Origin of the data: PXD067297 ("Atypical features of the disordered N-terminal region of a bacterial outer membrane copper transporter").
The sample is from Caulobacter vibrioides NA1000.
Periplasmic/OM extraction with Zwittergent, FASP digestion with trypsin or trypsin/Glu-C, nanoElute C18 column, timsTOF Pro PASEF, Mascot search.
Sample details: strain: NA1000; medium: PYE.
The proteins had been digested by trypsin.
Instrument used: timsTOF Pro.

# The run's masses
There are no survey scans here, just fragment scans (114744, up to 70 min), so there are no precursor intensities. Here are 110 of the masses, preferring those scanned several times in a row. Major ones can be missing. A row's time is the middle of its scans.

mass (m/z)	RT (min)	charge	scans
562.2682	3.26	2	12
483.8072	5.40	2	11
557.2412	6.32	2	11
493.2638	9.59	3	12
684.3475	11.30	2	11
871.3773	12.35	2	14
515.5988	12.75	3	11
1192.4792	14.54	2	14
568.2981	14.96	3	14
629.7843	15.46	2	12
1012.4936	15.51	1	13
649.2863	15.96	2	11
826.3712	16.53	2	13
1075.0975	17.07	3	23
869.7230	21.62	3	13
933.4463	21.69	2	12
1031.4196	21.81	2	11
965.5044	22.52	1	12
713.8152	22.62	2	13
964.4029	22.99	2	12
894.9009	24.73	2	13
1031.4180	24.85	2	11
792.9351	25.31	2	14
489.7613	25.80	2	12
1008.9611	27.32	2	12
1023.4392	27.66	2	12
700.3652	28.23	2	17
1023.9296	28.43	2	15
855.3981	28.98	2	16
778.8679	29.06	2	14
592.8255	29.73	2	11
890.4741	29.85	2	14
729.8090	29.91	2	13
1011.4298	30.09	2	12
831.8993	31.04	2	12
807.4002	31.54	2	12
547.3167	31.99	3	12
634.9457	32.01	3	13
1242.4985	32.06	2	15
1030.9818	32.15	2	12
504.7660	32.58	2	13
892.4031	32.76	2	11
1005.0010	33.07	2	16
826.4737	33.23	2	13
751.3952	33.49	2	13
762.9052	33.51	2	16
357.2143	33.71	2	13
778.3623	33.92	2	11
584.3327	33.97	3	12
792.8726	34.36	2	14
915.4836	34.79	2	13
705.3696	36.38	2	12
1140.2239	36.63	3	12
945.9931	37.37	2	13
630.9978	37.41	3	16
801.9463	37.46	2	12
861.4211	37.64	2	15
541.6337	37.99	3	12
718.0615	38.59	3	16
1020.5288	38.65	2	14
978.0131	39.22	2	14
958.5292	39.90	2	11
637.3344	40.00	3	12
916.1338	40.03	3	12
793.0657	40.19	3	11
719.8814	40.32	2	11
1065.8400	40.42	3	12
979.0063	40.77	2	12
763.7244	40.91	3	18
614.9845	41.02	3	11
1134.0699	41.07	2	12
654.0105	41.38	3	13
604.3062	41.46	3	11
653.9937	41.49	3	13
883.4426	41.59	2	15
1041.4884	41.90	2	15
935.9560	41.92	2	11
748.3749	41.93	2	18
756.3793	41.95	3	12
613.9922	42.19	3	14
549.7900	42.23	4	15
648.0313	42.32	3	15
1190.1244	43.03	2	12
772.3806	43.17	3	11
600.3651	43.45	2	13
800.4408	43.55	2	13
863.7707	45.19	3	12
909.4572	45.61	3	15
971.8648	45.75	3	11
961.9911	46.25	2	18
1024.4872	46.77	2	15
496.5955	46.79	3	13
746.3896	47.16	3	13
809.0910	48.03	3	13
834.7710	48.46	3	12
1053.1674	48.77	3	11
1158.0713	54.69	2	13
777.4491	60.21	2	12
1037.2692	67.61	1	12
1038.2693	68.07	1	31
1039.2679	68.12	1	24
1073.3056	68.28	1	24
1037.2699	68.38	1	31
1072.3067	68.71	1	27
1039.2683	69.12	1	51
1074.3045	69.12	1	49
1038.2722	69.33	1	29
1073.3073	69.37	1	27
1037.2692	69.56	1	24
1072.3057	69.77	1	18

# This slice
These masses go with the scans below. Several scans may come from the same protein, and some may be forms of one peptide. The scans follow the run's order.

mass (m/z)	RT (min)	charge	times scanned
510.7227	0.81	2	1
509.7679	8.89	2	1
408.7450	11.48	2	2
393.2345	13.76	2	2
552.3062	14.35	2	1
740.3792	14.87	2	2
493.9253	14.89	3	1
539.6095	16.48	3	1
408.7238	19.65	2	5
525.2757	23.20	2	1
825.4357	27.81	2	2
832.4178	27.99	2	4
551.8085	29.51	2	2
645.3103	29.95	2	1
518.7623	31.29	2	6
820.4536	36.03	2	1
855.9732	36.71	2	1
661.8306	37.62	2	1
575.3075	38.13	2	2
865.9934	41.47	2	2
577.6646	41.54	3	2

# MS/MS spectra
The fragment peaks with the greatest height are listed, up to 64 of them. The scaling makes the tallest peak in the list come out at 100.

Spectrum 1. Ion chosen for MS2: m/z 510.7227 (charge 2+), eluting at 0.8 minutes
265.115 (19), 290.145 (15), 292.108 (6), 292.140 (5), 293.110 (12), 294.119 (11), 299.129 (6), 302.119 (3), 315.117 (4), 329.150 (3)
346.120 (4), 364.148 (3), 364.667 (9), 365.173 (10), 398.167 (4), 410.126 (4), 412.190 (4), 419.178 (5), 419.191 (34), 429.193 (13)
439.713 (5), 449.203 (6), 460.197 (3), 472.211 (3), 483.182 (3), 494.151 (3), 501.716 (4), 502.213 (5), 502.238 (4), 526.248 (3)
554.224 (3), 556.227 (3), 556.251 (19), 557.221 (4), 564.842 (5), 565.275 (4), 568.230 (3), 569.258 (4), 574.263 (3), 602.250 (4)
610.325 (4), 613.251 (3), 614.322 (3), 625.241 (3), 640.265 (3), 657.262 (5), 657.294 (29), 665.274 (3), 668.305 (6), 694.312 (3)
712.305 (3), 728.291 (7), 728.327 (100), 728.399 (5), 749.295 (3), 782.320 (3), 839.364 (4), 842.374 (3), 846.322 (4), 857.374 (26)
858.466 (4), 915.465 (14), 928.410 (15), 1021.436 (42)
Best match: YEATHEDR
Certainty: high, 99%
Alternatives: n/a
From: Bifunctional protein PutA (putA, A0A0H3C5Q1)
Labelled peaks:
m/z 728.327: y6
m/z 419.191: y3
m/z 657.294: y5
m/z 857.374: y7
m/z 556.251: y4
m/z 265.115: a2
m/z 290.145: y2
m/z 429.193: y7++
m/z 293.110: b2
m/z 364.667: y6++
m/z 502.213: p-NH3++
m/z 839.364: y7-H2O
m/z 501.716: p-H2O++
m/z 602.250: b5
m/z 846.322: b7
m/z 329.150: y5++
m/z 574.263: a5
m/z 364.148: b3
m/z 640.265: y5-NH3
m/z 483.182: THED internal

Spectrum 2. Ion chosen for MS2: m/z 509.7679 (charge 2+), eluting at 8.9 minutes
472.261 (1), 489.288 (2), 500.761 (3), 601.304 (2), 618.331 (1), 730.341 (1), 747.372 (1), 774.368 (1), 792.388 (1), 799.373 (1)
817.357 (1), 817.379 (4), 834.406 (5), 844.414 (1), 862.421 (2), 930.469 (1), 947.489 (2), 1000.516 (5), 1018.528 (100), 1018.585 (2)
Best match: ALSEETGRR
Certainty: high, 99%
Alternatives: n/a
From: Bifunctional protein PutA (putA, A0A0H3C5Q1)
Labelled peaks:
m/z 1018.528: p
m/z 834.406: y7
m/z 817.379: y7-NH3
m/z 500.761: p-H2O++
m/z 947.489: y8
m/z 601.304: y5-NH3
m/z 489.288: y4
m/z 844.414: b8
m/z 472.261: y4-NH3
m/z 730.341: y6-NH3
m/z 930.469: y8-NH3
m/z 618.331: y5
m/z 747.372: y6

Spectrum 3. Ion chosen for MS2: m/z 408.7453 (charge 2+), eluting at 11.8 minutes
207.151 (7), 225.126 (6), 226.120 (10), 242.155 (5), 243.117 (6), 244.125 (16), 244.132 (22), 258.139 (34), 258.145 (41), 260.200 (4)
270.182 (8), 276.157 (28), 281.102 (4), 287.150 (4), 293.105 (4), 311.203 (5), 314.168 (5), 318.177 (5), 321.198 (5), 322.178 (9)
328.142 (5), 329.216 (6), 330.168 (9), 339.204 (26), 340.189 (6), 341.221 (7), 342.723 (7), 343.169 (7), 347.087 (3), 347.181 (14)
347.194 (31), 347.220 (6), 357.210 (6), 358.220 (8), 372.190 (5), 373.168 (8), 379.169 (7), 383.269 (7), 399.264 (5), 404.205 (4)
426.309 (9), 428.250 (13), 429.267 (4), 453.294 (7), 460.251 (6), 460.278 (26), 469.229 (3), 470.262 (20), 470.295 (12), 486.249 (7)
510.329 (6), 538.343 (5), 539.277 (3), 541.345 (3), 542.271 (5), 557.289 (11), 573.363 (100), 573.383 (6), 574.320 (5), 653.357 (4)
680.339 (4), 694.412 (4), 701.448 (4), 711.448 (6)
Best match: DKLIAEK
Certainty: high, 99%
Alternatives: n/a
From: Bifunctional protein PutA (putA, A0A0H3C5Q1)
Labelled peaks:
m/z 573.363: y5
m/z 258.145: y2-H2O
m/z 347.194: y3
m/z 276.157: y2
m/z 460.278: y4
m/z 339.204: b3-H2O
m/z 244.132: b2
m/z 470.295: b4
m/z 226.120: b2-H2O
m/z 330.168: y3-NH3
m/z 426.309: KLIA internal
m/z 342.723: y6-NH3++
m/z 357.210: b3
m/z 340.189: b3-NH3
m/z 329.216: a3
m/z 701.448: y6
m/z 653.357: b6-NH3

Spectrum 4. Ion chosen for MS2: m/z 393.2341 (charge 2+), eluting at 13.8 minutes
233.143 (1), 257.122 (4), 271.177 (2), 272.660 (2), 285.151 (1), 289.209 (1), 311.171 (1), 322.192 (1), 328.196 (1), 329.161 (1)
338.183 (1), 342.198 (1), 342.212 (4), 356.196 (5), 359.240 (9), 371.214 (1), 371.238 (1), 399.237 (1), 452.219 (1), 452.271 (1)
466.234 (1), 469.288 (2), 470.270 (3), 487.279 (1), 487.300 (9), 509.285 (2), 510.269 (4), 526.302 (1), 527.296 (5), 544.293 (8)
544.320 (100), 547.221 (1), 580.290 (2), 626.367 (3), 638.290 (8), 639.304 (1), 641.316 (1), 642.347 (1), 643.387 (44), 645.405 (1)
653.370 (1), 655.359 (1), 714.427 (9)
Best match: AAVGQAIR
Certainty: high, 99%
Alternatives: n/a
From: Bifunctional protein PutA (putA, A0A0H3C5Q1)
Labelled peaks:
m/z 544.320: y5
m/z 643.387: y6
m/z 714.427: y7
m/z 487.300: y4
m/z 359.240: y3
m/z 527.296: y5-NH3
m/z 356.196: AVGQ internal
m/z 342.212: y3-NH3
m/z 257.122: GQA internal
m/z 470.270: y4-NH3
m/z 626.367: y6-NH3
m/z 469.288: y4-H2O
m/z 271.177: y2-NH3
m/z 272.660: y5++

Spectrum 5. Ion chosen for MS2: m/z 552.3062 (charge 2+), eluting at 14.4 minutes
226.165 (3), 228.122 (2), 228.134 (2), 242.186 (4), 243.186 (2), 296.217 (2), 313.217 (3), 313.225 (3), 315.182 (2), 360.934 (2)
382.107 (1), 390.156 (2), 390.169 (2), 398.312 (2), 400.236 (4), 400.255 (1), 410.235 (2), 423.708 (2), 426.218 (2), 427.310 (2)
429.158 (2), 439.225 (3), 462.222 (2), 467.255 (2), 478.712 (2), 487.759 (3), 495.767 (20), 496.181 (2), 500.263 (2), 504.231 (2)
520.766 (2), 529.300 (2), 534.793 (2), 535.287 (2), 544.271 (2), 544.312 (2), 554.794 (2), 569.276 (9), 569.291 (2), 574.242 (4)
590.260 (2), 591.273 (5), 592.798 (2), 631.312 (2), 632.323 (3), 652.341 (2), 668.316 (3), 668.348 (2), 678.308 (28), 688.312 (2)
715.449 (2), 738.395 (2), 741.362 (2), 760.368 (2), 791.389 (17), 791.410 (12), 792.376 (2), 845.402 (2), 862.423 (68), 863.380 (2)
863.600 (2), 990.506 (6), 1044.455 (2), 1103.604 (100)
Best match: LKALSEETGR
Certainty: high, 99%
Alternatives: n/a
From: Bifunctional protein PutA (putA, A0A0H3C5Q1)
Labelled peaks:
m/z 1103.604: p
m/z 862.423: y8
m/z 678.308: y6
m/z 495.767: y9++
m/z 791.389: y7
m/z 990.506: y9
m/z 591.273: y5
m/z 242.186: b2
m/z 574.242: y5-NH3
m/z 313.225: b3
m/z 315.182: y3-H2O
m/z 462.222: y4
m/z 845.402: y8-NH3
m/z 400.255: KALS internal

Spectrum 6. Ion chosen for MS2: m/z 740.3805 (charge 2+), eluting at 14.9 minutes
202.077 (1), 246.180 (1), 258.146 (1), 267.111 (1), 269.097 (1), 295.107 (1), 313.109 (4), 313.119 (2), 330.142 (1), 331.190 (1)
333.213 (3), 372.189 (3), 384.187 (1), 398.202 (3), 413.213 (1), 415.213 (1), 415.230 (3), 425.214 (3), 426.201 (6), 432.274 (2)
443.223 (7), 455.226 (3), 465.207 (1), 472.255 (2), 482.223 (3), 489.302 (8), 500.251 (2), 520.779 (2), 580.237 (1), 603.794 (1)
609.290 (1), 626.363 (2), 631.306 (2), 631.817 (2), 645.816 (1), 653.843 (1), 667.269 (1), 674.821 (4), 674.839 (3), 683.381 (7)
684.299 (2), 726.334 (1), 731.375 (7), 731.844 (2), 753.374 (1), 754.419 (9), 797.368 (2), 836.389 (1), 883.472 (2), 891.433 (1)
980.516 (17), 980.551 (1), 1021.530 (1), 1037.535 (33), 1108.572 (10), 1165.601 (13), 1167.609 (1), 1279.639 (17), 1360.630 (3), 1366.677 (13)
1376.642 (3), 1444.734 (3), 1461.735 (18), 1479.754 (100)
Best match: LSNGAGPEAGHGVSVK
Certainty: high, 99%
Alternatives: n/a
From: Bifunctional protein PutA (putA, A0A0H3C5Q1)
Labelled peaks:
m/z 1479.754: p
m/z 1037.535: y11
m/z 1279.639: y14
m/z 980.516: y10
m/z 1165.601: y13
m/z 1366.677: y15
m/z 1108.572: y12
m/z 754.419: y8
m/z 489.302: y5
m/z 443.223: b5
m/z 731.375: p-H2O++
m/z 683.381: y7
m/z 426.201: b5-NH3
m/z 425.214: b5-H2O
m/z 333.213: y3
m/z 415.230: a5
m/z 674.839: y15-H2O++
m/z 372.189: b4
m/z 500.251: b6
m/z 631.306: y14-H2O++
m/z 432.274: y4
m/z 797.368: b9
m/z 626.363: y6
m/z 631.817: y14-NH3++
m/z 883.472: y9
m/z 246.180: y2
m/z 726.334: b8
m/z 330.142: SNGA internal
m/z 836.389: b10-H2O
m/z 609.290: b14-NH3++

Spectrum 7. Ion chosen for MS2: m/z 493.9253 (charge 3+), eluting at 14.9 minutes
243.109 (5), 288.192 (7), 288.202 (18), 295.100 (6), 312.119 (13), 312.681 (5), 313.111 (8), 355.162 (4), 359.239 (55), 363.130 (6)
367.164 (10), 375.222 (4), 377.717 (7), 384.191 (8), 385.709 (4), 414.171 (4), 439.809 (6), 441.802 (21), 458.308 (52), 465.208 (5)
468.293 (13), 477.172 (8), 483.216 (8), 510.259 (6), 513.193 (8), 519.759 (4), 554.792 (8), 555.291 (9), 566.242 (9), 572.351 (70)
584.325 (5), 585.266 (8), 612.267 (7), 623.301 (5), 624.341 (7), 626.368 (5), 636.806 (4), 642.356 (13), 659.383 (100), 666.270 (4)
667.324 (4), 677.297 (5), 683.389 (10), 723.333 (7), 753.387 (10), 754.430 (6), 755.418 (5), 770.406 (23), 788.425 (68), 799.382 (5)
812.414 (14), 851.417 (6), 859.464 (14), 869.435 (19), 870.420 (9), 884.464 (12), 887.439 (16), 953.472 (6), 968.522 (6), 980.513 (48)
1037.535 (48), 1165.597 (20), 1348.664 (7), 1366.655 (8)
The same neutral mass as scan 6, at another charge and at about the same time. Recurring here: scan 6's y6, y7, y8, y10, y11, y13 and y15.
Best match: LSNGAGPEAGHGVSVK
Certainty: high, 99%
Alternatives: n/a
From: Bifunctional protein PutA (putA, A0A0H3C5Q1)
Labelled peaks:
m/z 980.513: y10
m/z 1037.535: y11
m/z 1165.597: y13
m/z 683.389: y7
m/z 555.291: y12++ 13C
m/z 554.792: y12++
m/z 483.216: b6-NH3
m/z 1366.655: y15
m/z 377.717: y8++
m/z 1348.664: y15-H2O
m/z 510.259: y11-H2O++
m/z 754.430: y8
m/z 243.109: NGA internal
m/z 626.368: y6
m/z 355.162: b4-NH3
m/z 667.324: b15++
Likely also present: EAESNVAIR (2+, m/z 494.76): y2 288.202, y3 359.239, y4 458.308, y5 572.351, y6 659.383, y7 788.425, y8 859.464

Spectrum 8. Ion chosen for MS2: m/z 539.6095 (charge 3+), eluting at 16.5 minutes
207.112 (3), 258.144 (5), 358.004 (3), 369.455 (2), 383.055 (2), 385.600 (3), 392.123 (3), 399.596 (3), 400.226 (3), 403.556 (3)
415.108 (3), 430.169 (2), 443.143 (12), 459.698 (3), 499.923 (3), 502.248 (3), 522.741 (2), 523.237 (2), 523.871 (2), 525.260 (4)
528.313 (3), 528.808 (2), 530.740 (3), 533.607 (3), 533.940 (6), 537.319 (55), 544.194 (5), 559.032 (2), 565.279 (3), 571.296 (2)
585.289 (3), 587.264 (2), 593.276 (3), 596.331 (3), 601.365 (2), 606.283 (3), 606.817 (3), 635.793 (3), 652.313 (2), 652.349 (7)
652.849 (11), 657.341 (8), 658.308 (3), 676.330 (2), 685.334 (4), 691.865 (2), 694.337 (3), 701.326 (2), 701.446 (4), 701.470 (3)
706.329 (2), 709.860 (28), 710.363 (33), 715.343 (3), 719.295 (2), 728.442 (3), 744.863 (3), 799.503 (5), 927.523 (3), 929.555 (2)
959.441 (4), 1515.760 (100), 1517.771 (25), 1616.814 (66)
Best match: TPDDDTRDKLIAEK
Certainty: fairly high, 90%
Alternatives: n/a
From: Bifunctional protein PutA (putA, A0A0H3C5Q1)
Labelled peaks:
m/z 1515.760: y13
m/z 1616.814: p
m/z 537.319: y9++
m/z 710.363: y12++ 13C
m/z 709.860: y12++
m/z 443.143: PDDD internal
m/z 652.849: y11++ 13C
m/z 652.349: y11++
m/z 533.940: p-NH3+++
m/z 544.194: b5
m/z 258.144: y2-H2O
m/z 701.446: y6
m/z 400.226: y7-NH3++
m/z 528.313: y9-H2O++
m/z 533.607: p-H2O+++
m/z 528.808: y9-NH3++
m/z 522.741: b9++

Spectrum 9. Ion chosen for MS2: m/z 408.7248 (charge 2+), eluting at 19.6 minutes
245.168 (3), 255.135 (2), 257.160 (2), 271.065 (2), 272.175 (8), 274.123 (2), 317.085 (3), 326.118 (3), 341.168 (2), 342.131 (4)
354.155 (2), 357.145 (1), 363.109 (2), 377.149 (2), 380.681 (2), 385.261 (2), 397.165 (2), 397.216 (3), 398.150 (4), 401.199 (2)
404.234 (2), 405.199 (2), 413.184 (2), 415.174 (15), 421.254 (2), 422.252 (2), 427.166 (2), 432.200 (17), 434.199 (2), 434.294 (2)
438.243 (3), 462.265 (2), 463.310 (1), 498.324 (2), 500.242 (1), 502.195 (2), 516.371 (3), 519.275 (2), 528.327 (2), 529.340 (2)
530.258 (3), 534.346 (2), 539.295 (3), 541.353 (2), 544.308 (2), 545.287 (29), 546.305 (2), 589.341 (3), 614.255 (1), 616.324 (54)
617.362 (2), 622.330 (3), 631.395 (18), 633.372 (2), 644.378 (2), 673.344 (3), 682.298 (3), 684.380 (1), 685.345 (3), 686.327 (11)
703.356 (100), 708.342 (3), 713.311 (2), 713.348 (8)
Best match: LSALC[+57.0215]PR
Certainty: high, 99%
Alternatives: n/a
From: Bifunctional protein PutA (putA, A0A0H3C5Q1)
Labelled peaks:
m/z 703.356: y6
m/z 616.324: y5
m/z 545.287: y4
m/z 432.200: y3
m/z 415.174: y3-NH3
m/z 686.327: y6-NH3
m/z 272.175: y2
m/z 685.345: y6-H2O
m/z 274.123: LC[+57.0215] internal

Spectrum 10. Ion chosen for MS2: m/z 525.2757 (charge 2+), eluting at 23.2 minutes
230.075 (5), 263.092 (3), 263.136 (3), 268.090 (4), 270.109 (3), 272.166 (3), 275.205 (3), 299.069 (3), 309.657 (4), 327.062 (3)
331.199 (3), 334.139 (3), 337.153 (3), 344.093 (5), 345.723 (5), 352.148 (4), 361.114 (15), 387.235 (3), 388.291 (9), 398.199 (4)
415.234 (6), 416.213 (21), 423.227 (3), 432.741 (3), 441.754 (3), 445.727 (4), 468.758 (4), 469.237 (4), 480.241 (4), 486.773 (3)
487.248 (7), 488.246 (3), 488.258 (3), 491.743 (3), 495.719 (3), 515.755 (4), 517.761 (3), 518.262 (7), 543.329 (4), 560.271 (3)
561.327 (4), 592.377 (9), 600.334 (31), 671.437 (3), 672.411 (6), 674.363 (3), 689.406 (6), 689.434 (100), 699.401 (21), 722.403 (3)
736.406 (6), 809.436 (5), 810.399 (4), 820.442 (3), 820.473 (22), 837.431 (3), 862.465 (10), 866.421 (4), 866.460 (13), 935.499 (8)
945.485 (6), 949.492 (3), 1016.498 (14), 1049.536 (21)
Best match: NDMPGFIKK
Certainty: high, 99%
Alternatives: n/a
From: Bifunctional protein PutA (putA, A0A0H3C5Q1)
Labelled peaks:
m/z 689.434: y6
m/z 820.473: y7
m/z 1049.536: p
m/z 361.114: b3
m/z 388.291: y3
m/z 592.377: y5
m/z 935.499: y8
m/z 672.411: y6-NH3
m/z 415.234: PGFI internal
m/z 230.075: b2
m/z 344.093: b3-NH3
m/z 543.329: PGFIK internal
m/z 275.205: y2
Likely also present: TSYVIAPDGK (2+, m/z 525.78): b3 352.148, y4 416.213, y5 487.248, y6 600.334, y7 699.401, y8 862.465, y9 949.492

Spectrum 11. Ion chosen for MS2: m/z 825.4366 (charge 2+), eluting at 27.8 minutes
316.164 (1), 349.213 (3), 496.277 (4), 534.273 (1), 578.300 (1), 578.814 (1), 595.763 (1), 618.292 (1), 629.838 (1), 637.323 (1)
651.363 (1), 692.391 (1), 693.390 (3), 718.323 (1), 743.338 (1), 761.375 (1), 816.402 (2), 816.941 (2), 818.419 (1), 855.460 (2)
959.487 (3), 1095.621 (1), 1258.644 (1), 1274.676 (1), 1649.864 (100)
Best match: AQVAGRPDYPVFTTK
Certainty: fairly high, 85%
Alternatives: n/a
From: Bifunctional protein PutA (putA, A0A0H3C5Q1)
Labelled peaks:
m/z 1649.864: p
m/z 496.277: y4
m/z 349.213: y3
m/z 855.460: y7
m/z 534.273: y9++
m/z 692.391: y6

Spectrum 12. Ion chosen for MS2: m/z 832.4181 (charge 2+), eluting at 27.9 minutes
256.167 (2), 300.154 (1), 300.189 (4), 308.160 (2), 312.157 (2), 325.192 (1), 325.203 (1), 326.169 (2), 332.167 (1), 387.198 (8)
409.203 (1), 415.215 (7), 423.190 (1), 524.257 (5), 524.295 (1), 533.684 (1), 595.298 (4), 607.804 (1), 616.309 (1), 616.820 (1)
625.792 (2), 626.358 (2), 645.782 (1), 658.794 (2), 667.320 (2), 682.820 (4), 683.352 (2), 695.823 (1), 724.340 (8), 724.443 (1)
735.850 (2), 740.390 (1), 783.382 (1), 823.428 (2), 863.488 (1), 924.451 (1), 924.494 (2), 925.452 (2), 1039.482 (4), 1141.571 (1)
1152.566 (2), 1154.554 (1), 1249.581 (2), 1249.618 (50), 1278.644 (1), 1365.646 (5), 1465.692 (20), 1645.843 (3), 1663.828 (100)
Best match: VVTDPIDTVEAHPDR
Certainty: high, 99%
Alternatives: n/a
From: Bifunctional protein PutA (putA, A0A0H3C5Q1)
Labelled peaks:
m/z 1663.828: p
m/z 1249.618: y11
m/z 1465.692: y13
m/z 387.198: y3
m/z 724.340: y6
m/z 415.215: b4
m/z 524.257: y4
m/z 300.189: b3
m/z 595.298: y5
m/z 1039.482: y9
m/z 682.820: y12++
m/z 823.428: p-H2O++
m/z 326.169: DPI internal
m/z 1152.566: y10
m/z 740.390: b7
m/z 924.451: y8
m/z 300.154: VEA internal
m/z 616.309: y11-H2O++

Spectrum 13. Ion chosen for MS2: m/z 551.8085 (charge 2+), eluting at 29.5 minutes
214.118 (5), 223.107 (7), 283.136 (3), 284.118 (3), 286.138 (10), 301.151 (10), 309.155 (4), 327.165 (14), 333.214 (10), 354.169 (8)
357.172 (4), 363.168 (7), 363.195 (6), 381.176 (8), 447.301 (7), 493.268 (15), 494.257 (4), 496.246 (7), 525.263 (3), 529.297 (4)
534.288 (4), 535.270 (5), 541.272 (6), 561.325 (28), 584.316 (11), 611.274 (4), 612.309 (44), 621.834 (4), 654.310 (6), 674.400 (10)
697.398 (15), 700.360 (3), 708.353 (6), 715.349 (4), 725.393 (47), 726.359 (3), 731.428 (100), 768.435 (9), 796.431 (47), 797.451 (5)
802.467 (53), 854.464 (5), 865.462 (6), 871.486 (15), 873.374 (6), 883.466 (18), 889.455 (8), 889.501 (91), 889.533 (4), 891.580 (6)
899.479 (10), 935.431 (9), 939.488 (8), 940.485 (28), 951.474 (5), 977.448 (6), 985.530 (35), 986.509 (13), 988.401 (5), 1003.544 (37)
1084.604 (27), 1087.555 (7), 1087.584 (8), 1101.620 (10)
Best match: VNSAGLDLSVK
Certainty: high, 99%
Alternatives: n/a
From: Bifunctional protein PutA (putA, A0A0H3C5Q1)
Labelled peaks:
m/z 731.428: y7
m/z 889.501: y9
m/z 802.467: y8
m/z 1003.544: y10
m/z 985.530: y10-H2O
m/z 561.325: y5
m/z 493.268: y10-H2O++
m/z 871.486: y9-H2O
m/z 986.509: y10-NH3
m/z 301.151: b3
m/z 286.138: GLD internal
m/z 333.214: y3
m/z 939.488: b10-NH3
m/z 214.118: b2
m/z 525.263: b6-NH3

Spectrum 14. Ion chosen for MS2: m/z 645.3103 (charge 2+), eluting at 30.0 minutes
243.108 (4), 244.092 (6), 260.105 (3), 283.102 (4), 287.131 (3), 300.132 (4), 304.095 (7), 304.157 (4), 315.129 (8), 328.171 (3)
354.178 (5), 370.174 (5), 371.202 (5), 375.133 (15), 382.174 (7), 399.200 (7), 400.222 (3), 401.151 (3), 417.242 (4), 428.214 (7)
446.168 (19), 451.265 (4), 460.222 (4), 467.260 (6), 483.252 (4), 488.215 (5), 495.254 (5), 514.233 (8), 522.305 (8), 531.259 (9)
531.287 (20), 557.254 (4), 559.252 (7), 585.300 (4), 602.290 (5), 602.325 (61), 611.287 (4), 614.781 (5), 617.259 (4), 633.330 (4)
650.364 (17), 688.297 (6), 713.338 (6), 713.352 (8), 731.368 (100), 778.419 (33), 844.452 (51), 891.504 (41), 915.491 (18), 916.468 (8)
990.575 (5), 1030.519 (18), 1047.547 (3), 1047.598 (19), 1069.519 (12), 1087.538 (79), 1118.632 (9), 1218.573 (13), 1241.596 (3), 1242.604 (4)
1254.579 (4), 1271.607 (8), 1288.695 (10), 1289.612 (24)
Best match: AMGDALEANIER
Certainty: high, 99%
Alternatives: n/a
From: Bifunctional protein PutA (putA, A0A0H3C5Q1)
Labelled peaks:
m/z 731.368: y6
m/z 1087.538: y10
m/z 602.325: y5
m/z 844.452: y7
m/z 1289.612: p
m/z 531.287: y4
m/z 446.168: b5
m/z 1030.519: y9
m/z 915.491: y8
m/z 375.133: b4
m/z 1218.573: y11
m/z 1069.519: y10-H2O
m/z 531.259: a6
m/z 713.352: y6-H2O
m/z 315.129: EAN internal
m/z 559.252: b6
m/z 304.095: MGD internal
m/z 428.214: LEAN internal
m/z 244.092: GDA internal
m/z 688.297: b7
m/z 585.300: y5-NH3
m/z 417.242: y3
m/z 304.157: y2
m/z 260.105: b3
m/z 287.131: y2-NH3
m/z 400.222: y3-NH3
Likely also present: NGAGVIQQAYLR (2+, m/z 645.35): b3 243.108, b4 300.132, b5 399.200, y3 451.265, y4 522.305, y5 650.364, y6 778.419, y7 891.504, y8 990.575, y9 1047.598, y10 1118.632

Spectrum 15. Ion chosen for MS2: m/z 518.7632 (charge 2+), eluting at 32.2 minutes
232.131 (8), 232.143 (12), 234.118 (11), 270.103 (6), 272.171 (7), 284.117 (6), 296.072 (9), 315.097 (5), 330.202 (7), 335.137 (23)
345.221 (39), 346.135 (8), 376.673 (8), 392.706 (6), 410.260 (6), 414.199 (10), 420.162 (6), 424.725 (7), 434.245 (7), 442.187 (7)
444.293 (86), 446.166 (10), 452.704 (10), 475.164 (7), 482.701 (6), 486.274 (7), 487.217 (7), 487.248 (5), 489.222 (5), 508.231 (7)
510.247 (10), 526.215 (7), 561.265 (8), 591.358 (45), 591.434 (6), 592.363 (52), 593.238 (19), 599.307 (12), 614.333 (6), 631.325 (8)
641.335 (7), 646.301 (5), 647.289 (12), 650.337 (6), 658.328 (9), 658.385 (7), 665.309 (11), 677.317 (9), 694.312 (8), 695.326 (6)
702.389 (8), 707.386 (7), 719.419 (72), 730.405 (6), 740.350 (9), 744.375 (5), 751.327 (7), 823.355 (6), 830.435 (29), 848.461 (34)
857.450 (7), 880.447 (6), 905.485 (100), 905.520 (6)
Best match: MGEQFVLGR
Certainty: high, 99%
Alternatives: n/a
From: Bifunctional protein PutA (putA, A0A0H3C5Q1)
Labelled peaks:
m/z 905.485: y8
m/z 444.293: y4
m/z 719.419: y6
m/z 591.358: y5
m/z 345.221: y3
m/z 848.461: y7
m/z 593.238: b5
m/z 232.143: y2
m/z 446.166: b4
m/z 510.247: p-NH3++
m/z 702.389: y6-NH3

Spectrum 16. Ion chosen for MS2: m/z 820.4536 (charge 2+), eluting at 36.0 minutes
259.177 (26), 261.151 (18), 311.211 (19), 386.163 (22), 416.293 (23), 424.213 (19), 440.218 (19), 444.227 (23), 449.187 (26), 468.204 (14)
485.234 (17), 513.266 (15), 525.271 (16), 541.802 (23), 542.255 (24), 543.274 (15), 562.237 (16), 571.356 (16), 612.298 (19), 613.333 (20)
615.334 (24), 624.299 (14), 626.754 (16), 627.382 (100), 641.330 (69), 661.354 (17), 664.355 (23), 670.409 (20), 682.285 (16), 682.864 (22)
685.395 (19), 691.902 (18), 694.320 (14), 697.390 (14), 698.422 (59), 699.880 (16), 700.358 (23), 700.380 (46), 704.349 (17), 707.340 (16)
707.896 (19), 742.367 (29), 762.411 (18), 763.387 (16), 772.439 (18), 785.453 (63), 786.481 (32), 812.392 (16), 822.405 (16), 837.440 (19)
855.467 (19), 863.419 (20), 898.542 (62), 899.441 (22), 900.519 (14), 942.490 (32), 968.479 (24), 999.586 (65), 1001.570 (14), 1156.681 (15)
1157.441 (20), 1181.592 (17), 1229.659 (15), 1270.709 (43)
Best match: VAAQDGVTLSAGPLVGGK
Certainty: high, 99%
Alternatives: n/a
From: Bifunctional protein PutA (putA, A0A0H3C5Q1)
Labelled peaks:
m/z 627.382: y7
m/z 641.330: b7
m/z 999.586: y11
m/z 785.453: y9
m/z 898.542: y10
m/z 698.422: y8
m/z 1270.709: y14
m/z 942.490: b10
m/z 742.367: b8
m/z 542.255: b6
m/z 613.333: a7
m/z 855.467: b9
m/z 837.440: b9-H2O
m/z 261.151: y3
m/z 762.411: y17-NH3++
m/z 485.234: b5
m/z 699.880: y15++
m/z 468.204: b5-NH3
m/z 624.299: b7-NH3

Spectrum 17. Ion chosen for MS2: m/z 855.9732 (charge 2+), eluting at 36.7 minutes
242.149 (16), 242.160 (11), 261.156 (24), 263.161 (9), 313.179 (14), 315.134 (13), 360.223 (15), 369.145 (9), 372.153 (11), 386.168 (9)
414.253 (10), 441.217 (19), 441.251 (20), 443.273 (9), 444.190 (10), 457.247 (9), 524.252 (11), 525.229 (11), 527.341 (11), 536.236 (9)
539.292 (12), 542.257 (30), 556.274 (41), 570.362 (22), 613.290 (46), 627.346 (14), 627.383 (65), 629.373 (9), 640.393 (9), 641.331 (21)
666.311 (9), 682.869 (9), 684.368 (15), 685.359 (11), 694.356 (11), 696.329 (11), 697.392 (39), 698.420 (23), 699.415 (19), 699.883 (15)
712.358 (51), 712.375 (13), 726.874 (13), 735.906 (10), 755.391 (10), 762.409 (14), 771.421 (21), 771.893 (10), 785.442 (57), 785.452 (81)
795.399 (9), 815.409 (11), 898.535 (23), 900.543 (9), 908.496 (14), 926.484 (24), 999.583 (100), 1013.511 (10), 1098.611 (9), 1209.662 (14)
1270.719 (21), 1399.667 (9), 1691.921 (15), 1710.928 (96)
Relative to scan 16, the neutral mass is about 71.04 Da heavier. Shared peaks include scan 16's y3, y7, y8, y9, y10, y11 and y15++. Shifted by that mass: that scan's b5 to 556.274 (b6 here), b6 to 613.290 (b7 here), b7 to 712.358 (b8 here).
Best match: AVAAQDGVTLSAGPLVGGK
Certainty: high, 99%
Alternatives: n/a
From: Bifunctional protein PutA (putA, A0A0H3C5Q1)
Labelled peaks:
m/z 999.583: y11
m/z 1710.928: p
m/z 785.452: y9
m/z 627.383: y7
m/z 712.358: b8
m/z 613.290: b7
m/z 556.274: b6
m/z 926.484: b10
m/z 261.156: y3
m/z 698.420: y8
m/z 898.535: y10
m/z 570.362: y6
m/z 441.251: b5
m/z 242.149: b3
m/z 684.368: a8
m/z 360.223: y4
m/z 699.883: y15++
m/z 627.346: y14-NH3++
m/z 762.409: y17-NH3++
m/z 908.496: b10-H2O
m/z 372.153: AQDG internal
m/z 694.356: b8-H2O
m/z 795.399: b9-H2O
m/z 386.168: AAQD internal

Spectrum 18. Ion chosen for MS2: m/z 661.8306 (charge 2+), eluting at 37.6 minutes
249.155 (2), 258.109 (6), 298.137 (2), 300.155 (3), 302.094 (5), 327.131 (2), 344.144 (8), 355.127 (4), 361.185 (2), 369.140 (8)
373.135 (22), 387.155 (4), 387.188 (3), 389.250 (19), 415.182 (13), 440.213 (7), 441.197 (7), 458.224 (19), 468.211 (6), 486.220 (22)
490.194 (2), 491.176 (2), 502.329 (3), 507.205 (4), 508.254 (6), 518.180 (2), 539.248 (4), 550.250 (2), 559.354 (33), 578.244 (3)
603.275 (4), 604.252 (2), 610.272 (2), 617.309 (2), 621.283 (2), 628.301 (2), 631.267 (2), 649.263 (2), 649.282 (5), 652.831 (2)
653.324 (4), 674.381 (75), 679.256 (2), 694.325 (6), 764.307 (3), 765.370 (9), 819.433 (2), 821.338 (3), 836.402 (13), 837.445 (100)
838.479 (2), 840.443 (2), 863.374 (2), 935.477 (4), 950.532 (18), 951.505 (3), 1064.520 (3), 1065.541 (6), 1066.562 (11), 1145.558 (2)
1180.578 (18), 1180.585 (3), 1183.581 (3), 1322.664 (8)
Best match: AADDLYDGITLR
Certainty: high, 99%
Alternatives: n/a
From: Bifunctional protein PutA (putA, A0A0H3C5Q1)
Labelled peaks:
m/z 837.445: y7
m/z 674.381: y6
m/z 559.354: y5
m/z 373.135: b4
m/z 486.220: b5
m/z 458.224: a5
m/z 389.250: y3
m/z 950.532: y8
m/z 415.182: ADDL internal
m/z 344.144: DDL internal
m/z 1322.664: p
m/z 468.211: b5-H2O
m/z 1065.541: y9
m/z 258.109: b3
m/z 649.282: b6
m/z 355.127: b4-H2O
m/z 653.324: p-NH3++
m/z 507.205: DDLY internal
m/z 387.188: DGIT internal
m/z 502.329: y4
m/z 821.338: b8
m/z 764.307: b7
m/z 1180.585: y10
m/z 631.267: b6-H2O
m/z 819.433: y7-H2O
m/z 617.309: y11-H2O++
m/z 621.283: a6
m/z 652.831: p-H2O++
Likely also present: EQEVAAWFGER (2+, m/z 661.31): y3 361.185, y4 508.254, y5 694.325, y6 765.370, y7 836.402, y8 935.477, y9 1064.520

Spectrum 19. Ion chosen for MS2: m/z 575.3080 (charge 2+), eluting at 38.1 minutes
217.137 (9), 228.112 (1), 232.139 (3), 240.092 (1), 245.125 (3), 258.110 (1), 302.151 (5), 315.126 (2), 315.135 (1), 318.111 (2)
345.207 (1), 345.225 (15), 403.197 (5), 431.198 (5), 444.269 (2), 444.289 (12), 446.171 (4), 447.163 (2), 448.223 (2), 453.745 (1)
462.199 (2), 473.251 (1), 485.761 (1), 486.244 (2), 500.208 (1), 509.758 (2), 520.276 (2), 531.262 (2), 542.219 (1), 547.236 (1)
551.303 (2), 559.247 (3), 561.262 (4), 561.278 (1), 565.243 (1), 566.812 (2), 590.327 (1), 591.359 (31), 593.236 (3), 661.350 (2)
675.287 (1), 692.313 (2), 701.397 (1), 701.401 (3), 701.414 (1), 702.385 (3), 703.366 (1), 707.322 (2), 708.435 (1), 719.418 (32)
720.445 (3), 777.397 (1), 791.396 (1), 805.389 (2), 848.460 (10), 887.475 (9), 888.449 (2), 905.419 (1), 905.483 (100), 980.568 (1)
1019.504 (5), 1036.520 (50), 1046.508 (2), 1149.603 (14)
Compared with scan 15, the neutral mass is about 113.09 Da heavier. Shared peaks include that scan's y2, y3, y4, y5, y6, y7 and y8. Moved by the same mass: that scan's b4 to 559.247 (b5 here).
Best match: IMGEQFVLGR
Certainty: high, 99%
Alternatives: n/a
From: Bifunctional protein PutA (putA, A0A0H3C5Q1)
Labelled peaks:
m/z 905.483: y8
m/z 1036.520: y9
m/z 719.418: y6
m/z 591.359: y5
m/z 345.225: y3
m/z 1149.603: p
m/z 444.289: y4
m/z 848.460: y7
m/z 217.137: a2
m/z 887.475: y8-H2O
m/z 403.197: a4
m/z 431.198: b4
m/z 1019.504: y9-NH3
m/z 302.151: b3
m/z 446.171: MGEQ internal
m/z 232.139: y2
m/z 559.247: b5
m/z 702.385: y6-NH3
m/z 805.389: b7
m/z 531.262: a5
m/z 888.449: y8-NH3
m/z 318.111: MGE internal
m/z 509.758: y9-H2O++
m/z 462.199: GEQF internal
m/z 777.397: a7
m/z 258.110: EQ internal
m/z 542.219: b5-NH3

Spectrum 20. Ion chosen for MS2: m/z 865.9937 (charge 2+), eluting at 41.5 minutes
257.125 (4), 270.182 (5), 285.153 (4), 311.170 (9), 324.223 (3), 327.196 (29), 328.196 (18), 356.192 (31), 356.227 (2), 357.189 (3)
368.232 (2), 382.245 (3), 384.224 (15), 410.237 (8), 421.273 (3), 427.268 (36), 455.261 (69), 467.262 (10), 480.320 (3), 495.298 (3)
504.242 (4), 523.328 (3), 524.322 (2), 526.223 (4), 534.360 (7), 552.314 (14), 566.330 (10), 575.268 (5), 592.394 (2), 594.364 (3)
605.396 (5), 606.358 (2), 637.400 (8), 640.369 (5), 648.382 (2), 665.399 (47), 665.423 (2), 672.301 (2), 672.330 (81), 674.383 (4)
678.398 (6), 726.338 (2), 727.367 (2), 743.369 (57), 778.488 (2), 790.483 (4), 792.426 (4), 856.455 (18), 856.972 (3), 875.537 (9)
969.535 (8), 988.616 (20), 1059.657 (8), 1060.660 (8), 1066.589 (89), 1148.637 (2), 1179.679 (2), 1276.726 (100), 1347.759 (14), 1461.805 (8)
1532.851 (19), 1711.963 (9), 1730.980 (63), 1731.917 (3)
Best match: VVAGGAPLPLIAPANDQK
Certainty: high, 99%
Alternatives: n/a
From: Bifunctional protein PutA (putA, A0A0H3C5Q1)
Labelled peaks:
m/z 1276.726: y12
m/z 1066.589: y10
m/z 672.330: y6
m/z 455.261: b6
m/z 1730.980: p
m/z 743.369: y7
m/z 665.399: b8
m/z 427.268: a6
m/z 988.616: b11
m/z 1532.851: y16
m/z 856.455: y8
m/z 384.224: b5
m/z 1347.759: y13
m/z 552.314: b7
m/z 875.537: b10
m/z 1060.660: b12 13C
m/z 1461.805: y15
m/z 1059.657: b12
m/z 637.400: a8
m/z 969.535: y9
m/z 270.182: b3
m/z 526.223: PANDQ internal
m/z 285.153: VAGG internal
m/z 674.383: y13++
m/z 504.242: y4
m/z 257.125: AGGA internal
m/z 524.322: a7
m/z 1179.679: y11
m/z 726.338: y7-NH3
m/z 356.227: a5

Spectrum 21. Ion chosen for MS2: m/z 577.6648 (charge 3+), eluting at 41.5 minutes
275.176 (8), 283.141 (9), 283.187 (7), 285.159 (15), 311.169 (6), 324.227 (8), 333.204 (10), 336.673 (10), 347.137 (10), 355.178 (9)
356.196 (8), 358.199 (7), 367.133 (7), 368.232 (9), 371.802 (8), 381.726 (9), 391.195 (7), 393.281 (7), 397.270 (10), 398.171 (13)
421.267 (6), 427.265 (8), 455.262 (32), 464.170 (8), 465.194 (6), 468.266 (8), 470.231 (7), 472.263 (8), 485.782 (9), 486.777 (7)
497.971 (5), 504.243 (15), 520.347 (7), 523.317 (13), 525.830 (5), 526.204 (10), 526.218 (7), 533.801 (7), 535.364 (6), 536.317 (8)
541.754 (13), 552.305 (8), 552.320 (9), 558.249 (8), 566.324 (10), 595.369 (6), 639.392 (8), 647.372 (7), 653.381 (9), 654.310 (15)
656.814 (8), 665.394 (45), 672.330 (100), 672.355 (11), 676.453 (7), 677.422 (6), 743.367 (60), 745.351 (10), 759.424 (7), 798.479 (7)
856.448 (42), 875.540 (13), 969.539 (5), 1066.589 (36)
Same neutral mass as scan 20, at another charge and at about the same time. The peaks in common include that scan's b8, b10, y4, y6, y7, y8, y9 and y10.
Best match: VVAGGAPLPLIAPANDQK
Certainty: high, 99%
Alternatives: n/a
From: Bifunctional protein PutA (putA, A0A0H3C5Q1)
Labelled peaks:
m/z 672.330: y6
m/z 743.367: y7
m/z 665.394: b8
m/z 856.448: y8
m/z 1066.589: y10
m/z 455.262: b6
m/z 504.243: y4
m/z 654.310: y6-H2O
m/z 398.171: PAND internal
m/z 875.540: b10
m/z 336.673: y6++
m/z 283.141: PAN internal
m/z 552.320: b7
m/z 427.265: a6
m/z 324.227: LPL internal
m/z 275.176: y2
m/z 558.249: y5-NH3
m/z 533.801: y10++
m/z 969.539: y9

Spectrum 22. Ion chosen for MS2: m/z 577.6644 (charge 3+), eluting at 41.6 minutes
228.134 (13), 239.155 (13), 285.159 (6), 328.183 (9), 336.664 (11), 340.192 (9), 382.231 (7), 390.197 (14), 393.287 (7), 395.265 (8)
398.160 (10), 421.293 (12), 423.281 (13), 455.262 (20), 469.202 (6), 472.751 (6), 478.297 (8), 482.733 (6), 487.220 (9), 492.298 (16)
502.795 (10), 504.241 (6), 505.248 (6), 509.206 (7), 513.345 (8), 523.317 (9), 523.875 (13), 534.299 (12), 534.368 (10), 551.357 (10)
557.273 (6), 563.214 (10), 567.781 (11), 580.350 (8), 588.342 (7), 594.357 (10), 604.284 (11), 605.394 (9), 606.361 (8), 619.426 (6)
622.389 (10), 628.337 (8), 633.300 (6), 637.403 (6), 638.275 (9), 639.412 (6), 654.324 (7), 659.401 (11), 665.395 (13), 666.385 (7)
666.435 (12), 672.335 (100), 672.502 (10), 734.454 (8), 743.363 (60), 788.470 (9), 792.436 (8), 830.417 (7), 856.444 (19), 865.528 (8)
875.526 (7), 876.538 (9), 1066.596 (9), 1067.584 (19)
Same precursor as scan 21 and at about the same time. The peaks in common include that scan's b8, b10, y4, y6, y6++, y7, y8 and y10.
Best match: VVAGGAPLPLIAPANDQK
Certainty: fairly high, 90%
Alternatives: n/a
From: Bifunctional protein PutA (putA, A0A0H3C5Q1)
Labelled peaks:
m/z 672.335: y6
m/z 743.363: y7
m/z 455.262: b6
m/z 856.444: y8
m/z 390.197: y3
m/z 665.395: b8
m/z 228.134: VAG internal
m/z 534.299: b7-H2O
m/z 336.664: y6++
m/z 1066.596: y10
m/z 487.220: y4-NH3
m/z 395.265: PLIA internal
m/z 875.526: b10
m/z 654.324: y6-H2O
m/z 557.273: y5-H2O
m/z 504.241: y4
m/z 637.403: a8

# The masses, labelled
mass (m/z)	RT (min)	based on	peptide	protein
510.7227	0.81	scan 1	YEATHEDR	putA
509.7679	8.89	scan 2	ALSEETGRR	putA
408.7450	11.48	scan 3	DKLIAEK	putA
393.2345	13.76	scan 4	AAVGQAIR	putA
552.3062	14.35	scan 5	LKALSEETGR	putA
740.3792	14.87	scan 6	LSNGAGPEAGHGVSVK	putA
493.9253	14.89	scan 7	LSNGAGPEAGHGVSVK	putA
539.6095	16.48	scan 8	TPDDDTRDKLIAEK	putA
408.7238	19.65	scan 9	LSALC[+57.0215]PR	putA
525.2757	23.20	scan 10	NDMPGFIKK	putA
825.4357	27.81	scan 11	AQVAGRPDYPVFTTK	putA
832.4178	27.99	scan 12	VVTDPIDTVEAHPDR	putA
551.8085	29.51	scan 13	VNSAGLDLSVK	putA
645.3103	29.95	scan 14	AMGDALEANIER	putA
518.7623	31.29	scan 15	MGEQFVLGR	putA
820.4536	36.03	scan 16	VAAQDGVTLSAGPLVGGK	putA
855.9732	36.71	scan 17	AVAAQDGVTLSAGPLVGGK	putA
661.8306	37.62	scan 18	AADDLYDGITLR	putA
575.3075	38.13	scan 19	IMGEQFVLGR	putA
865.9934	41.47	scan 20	VVAGGAPLPLIAPANDQK	putA
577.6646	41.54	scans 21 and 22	VVAGGAPLPLIAPANDQK	putA

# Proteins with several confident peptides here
- Scans 1, 2, 3, 4, 5, 6, 7, 8, 9, 10, 11, 12, 13, 14, 15, 16, 17, 18, 19, 20, 21 and 22: 19 peptides of Bifunctional protein PutA (putA, A0A0H3C5Q1). These scans cover residues 84-97, 137-145, 157-174, 222-252, 325-335, 353-367, 429-440, 482-496, 512-522, 531-567 and 608-619 of its 1029 residues.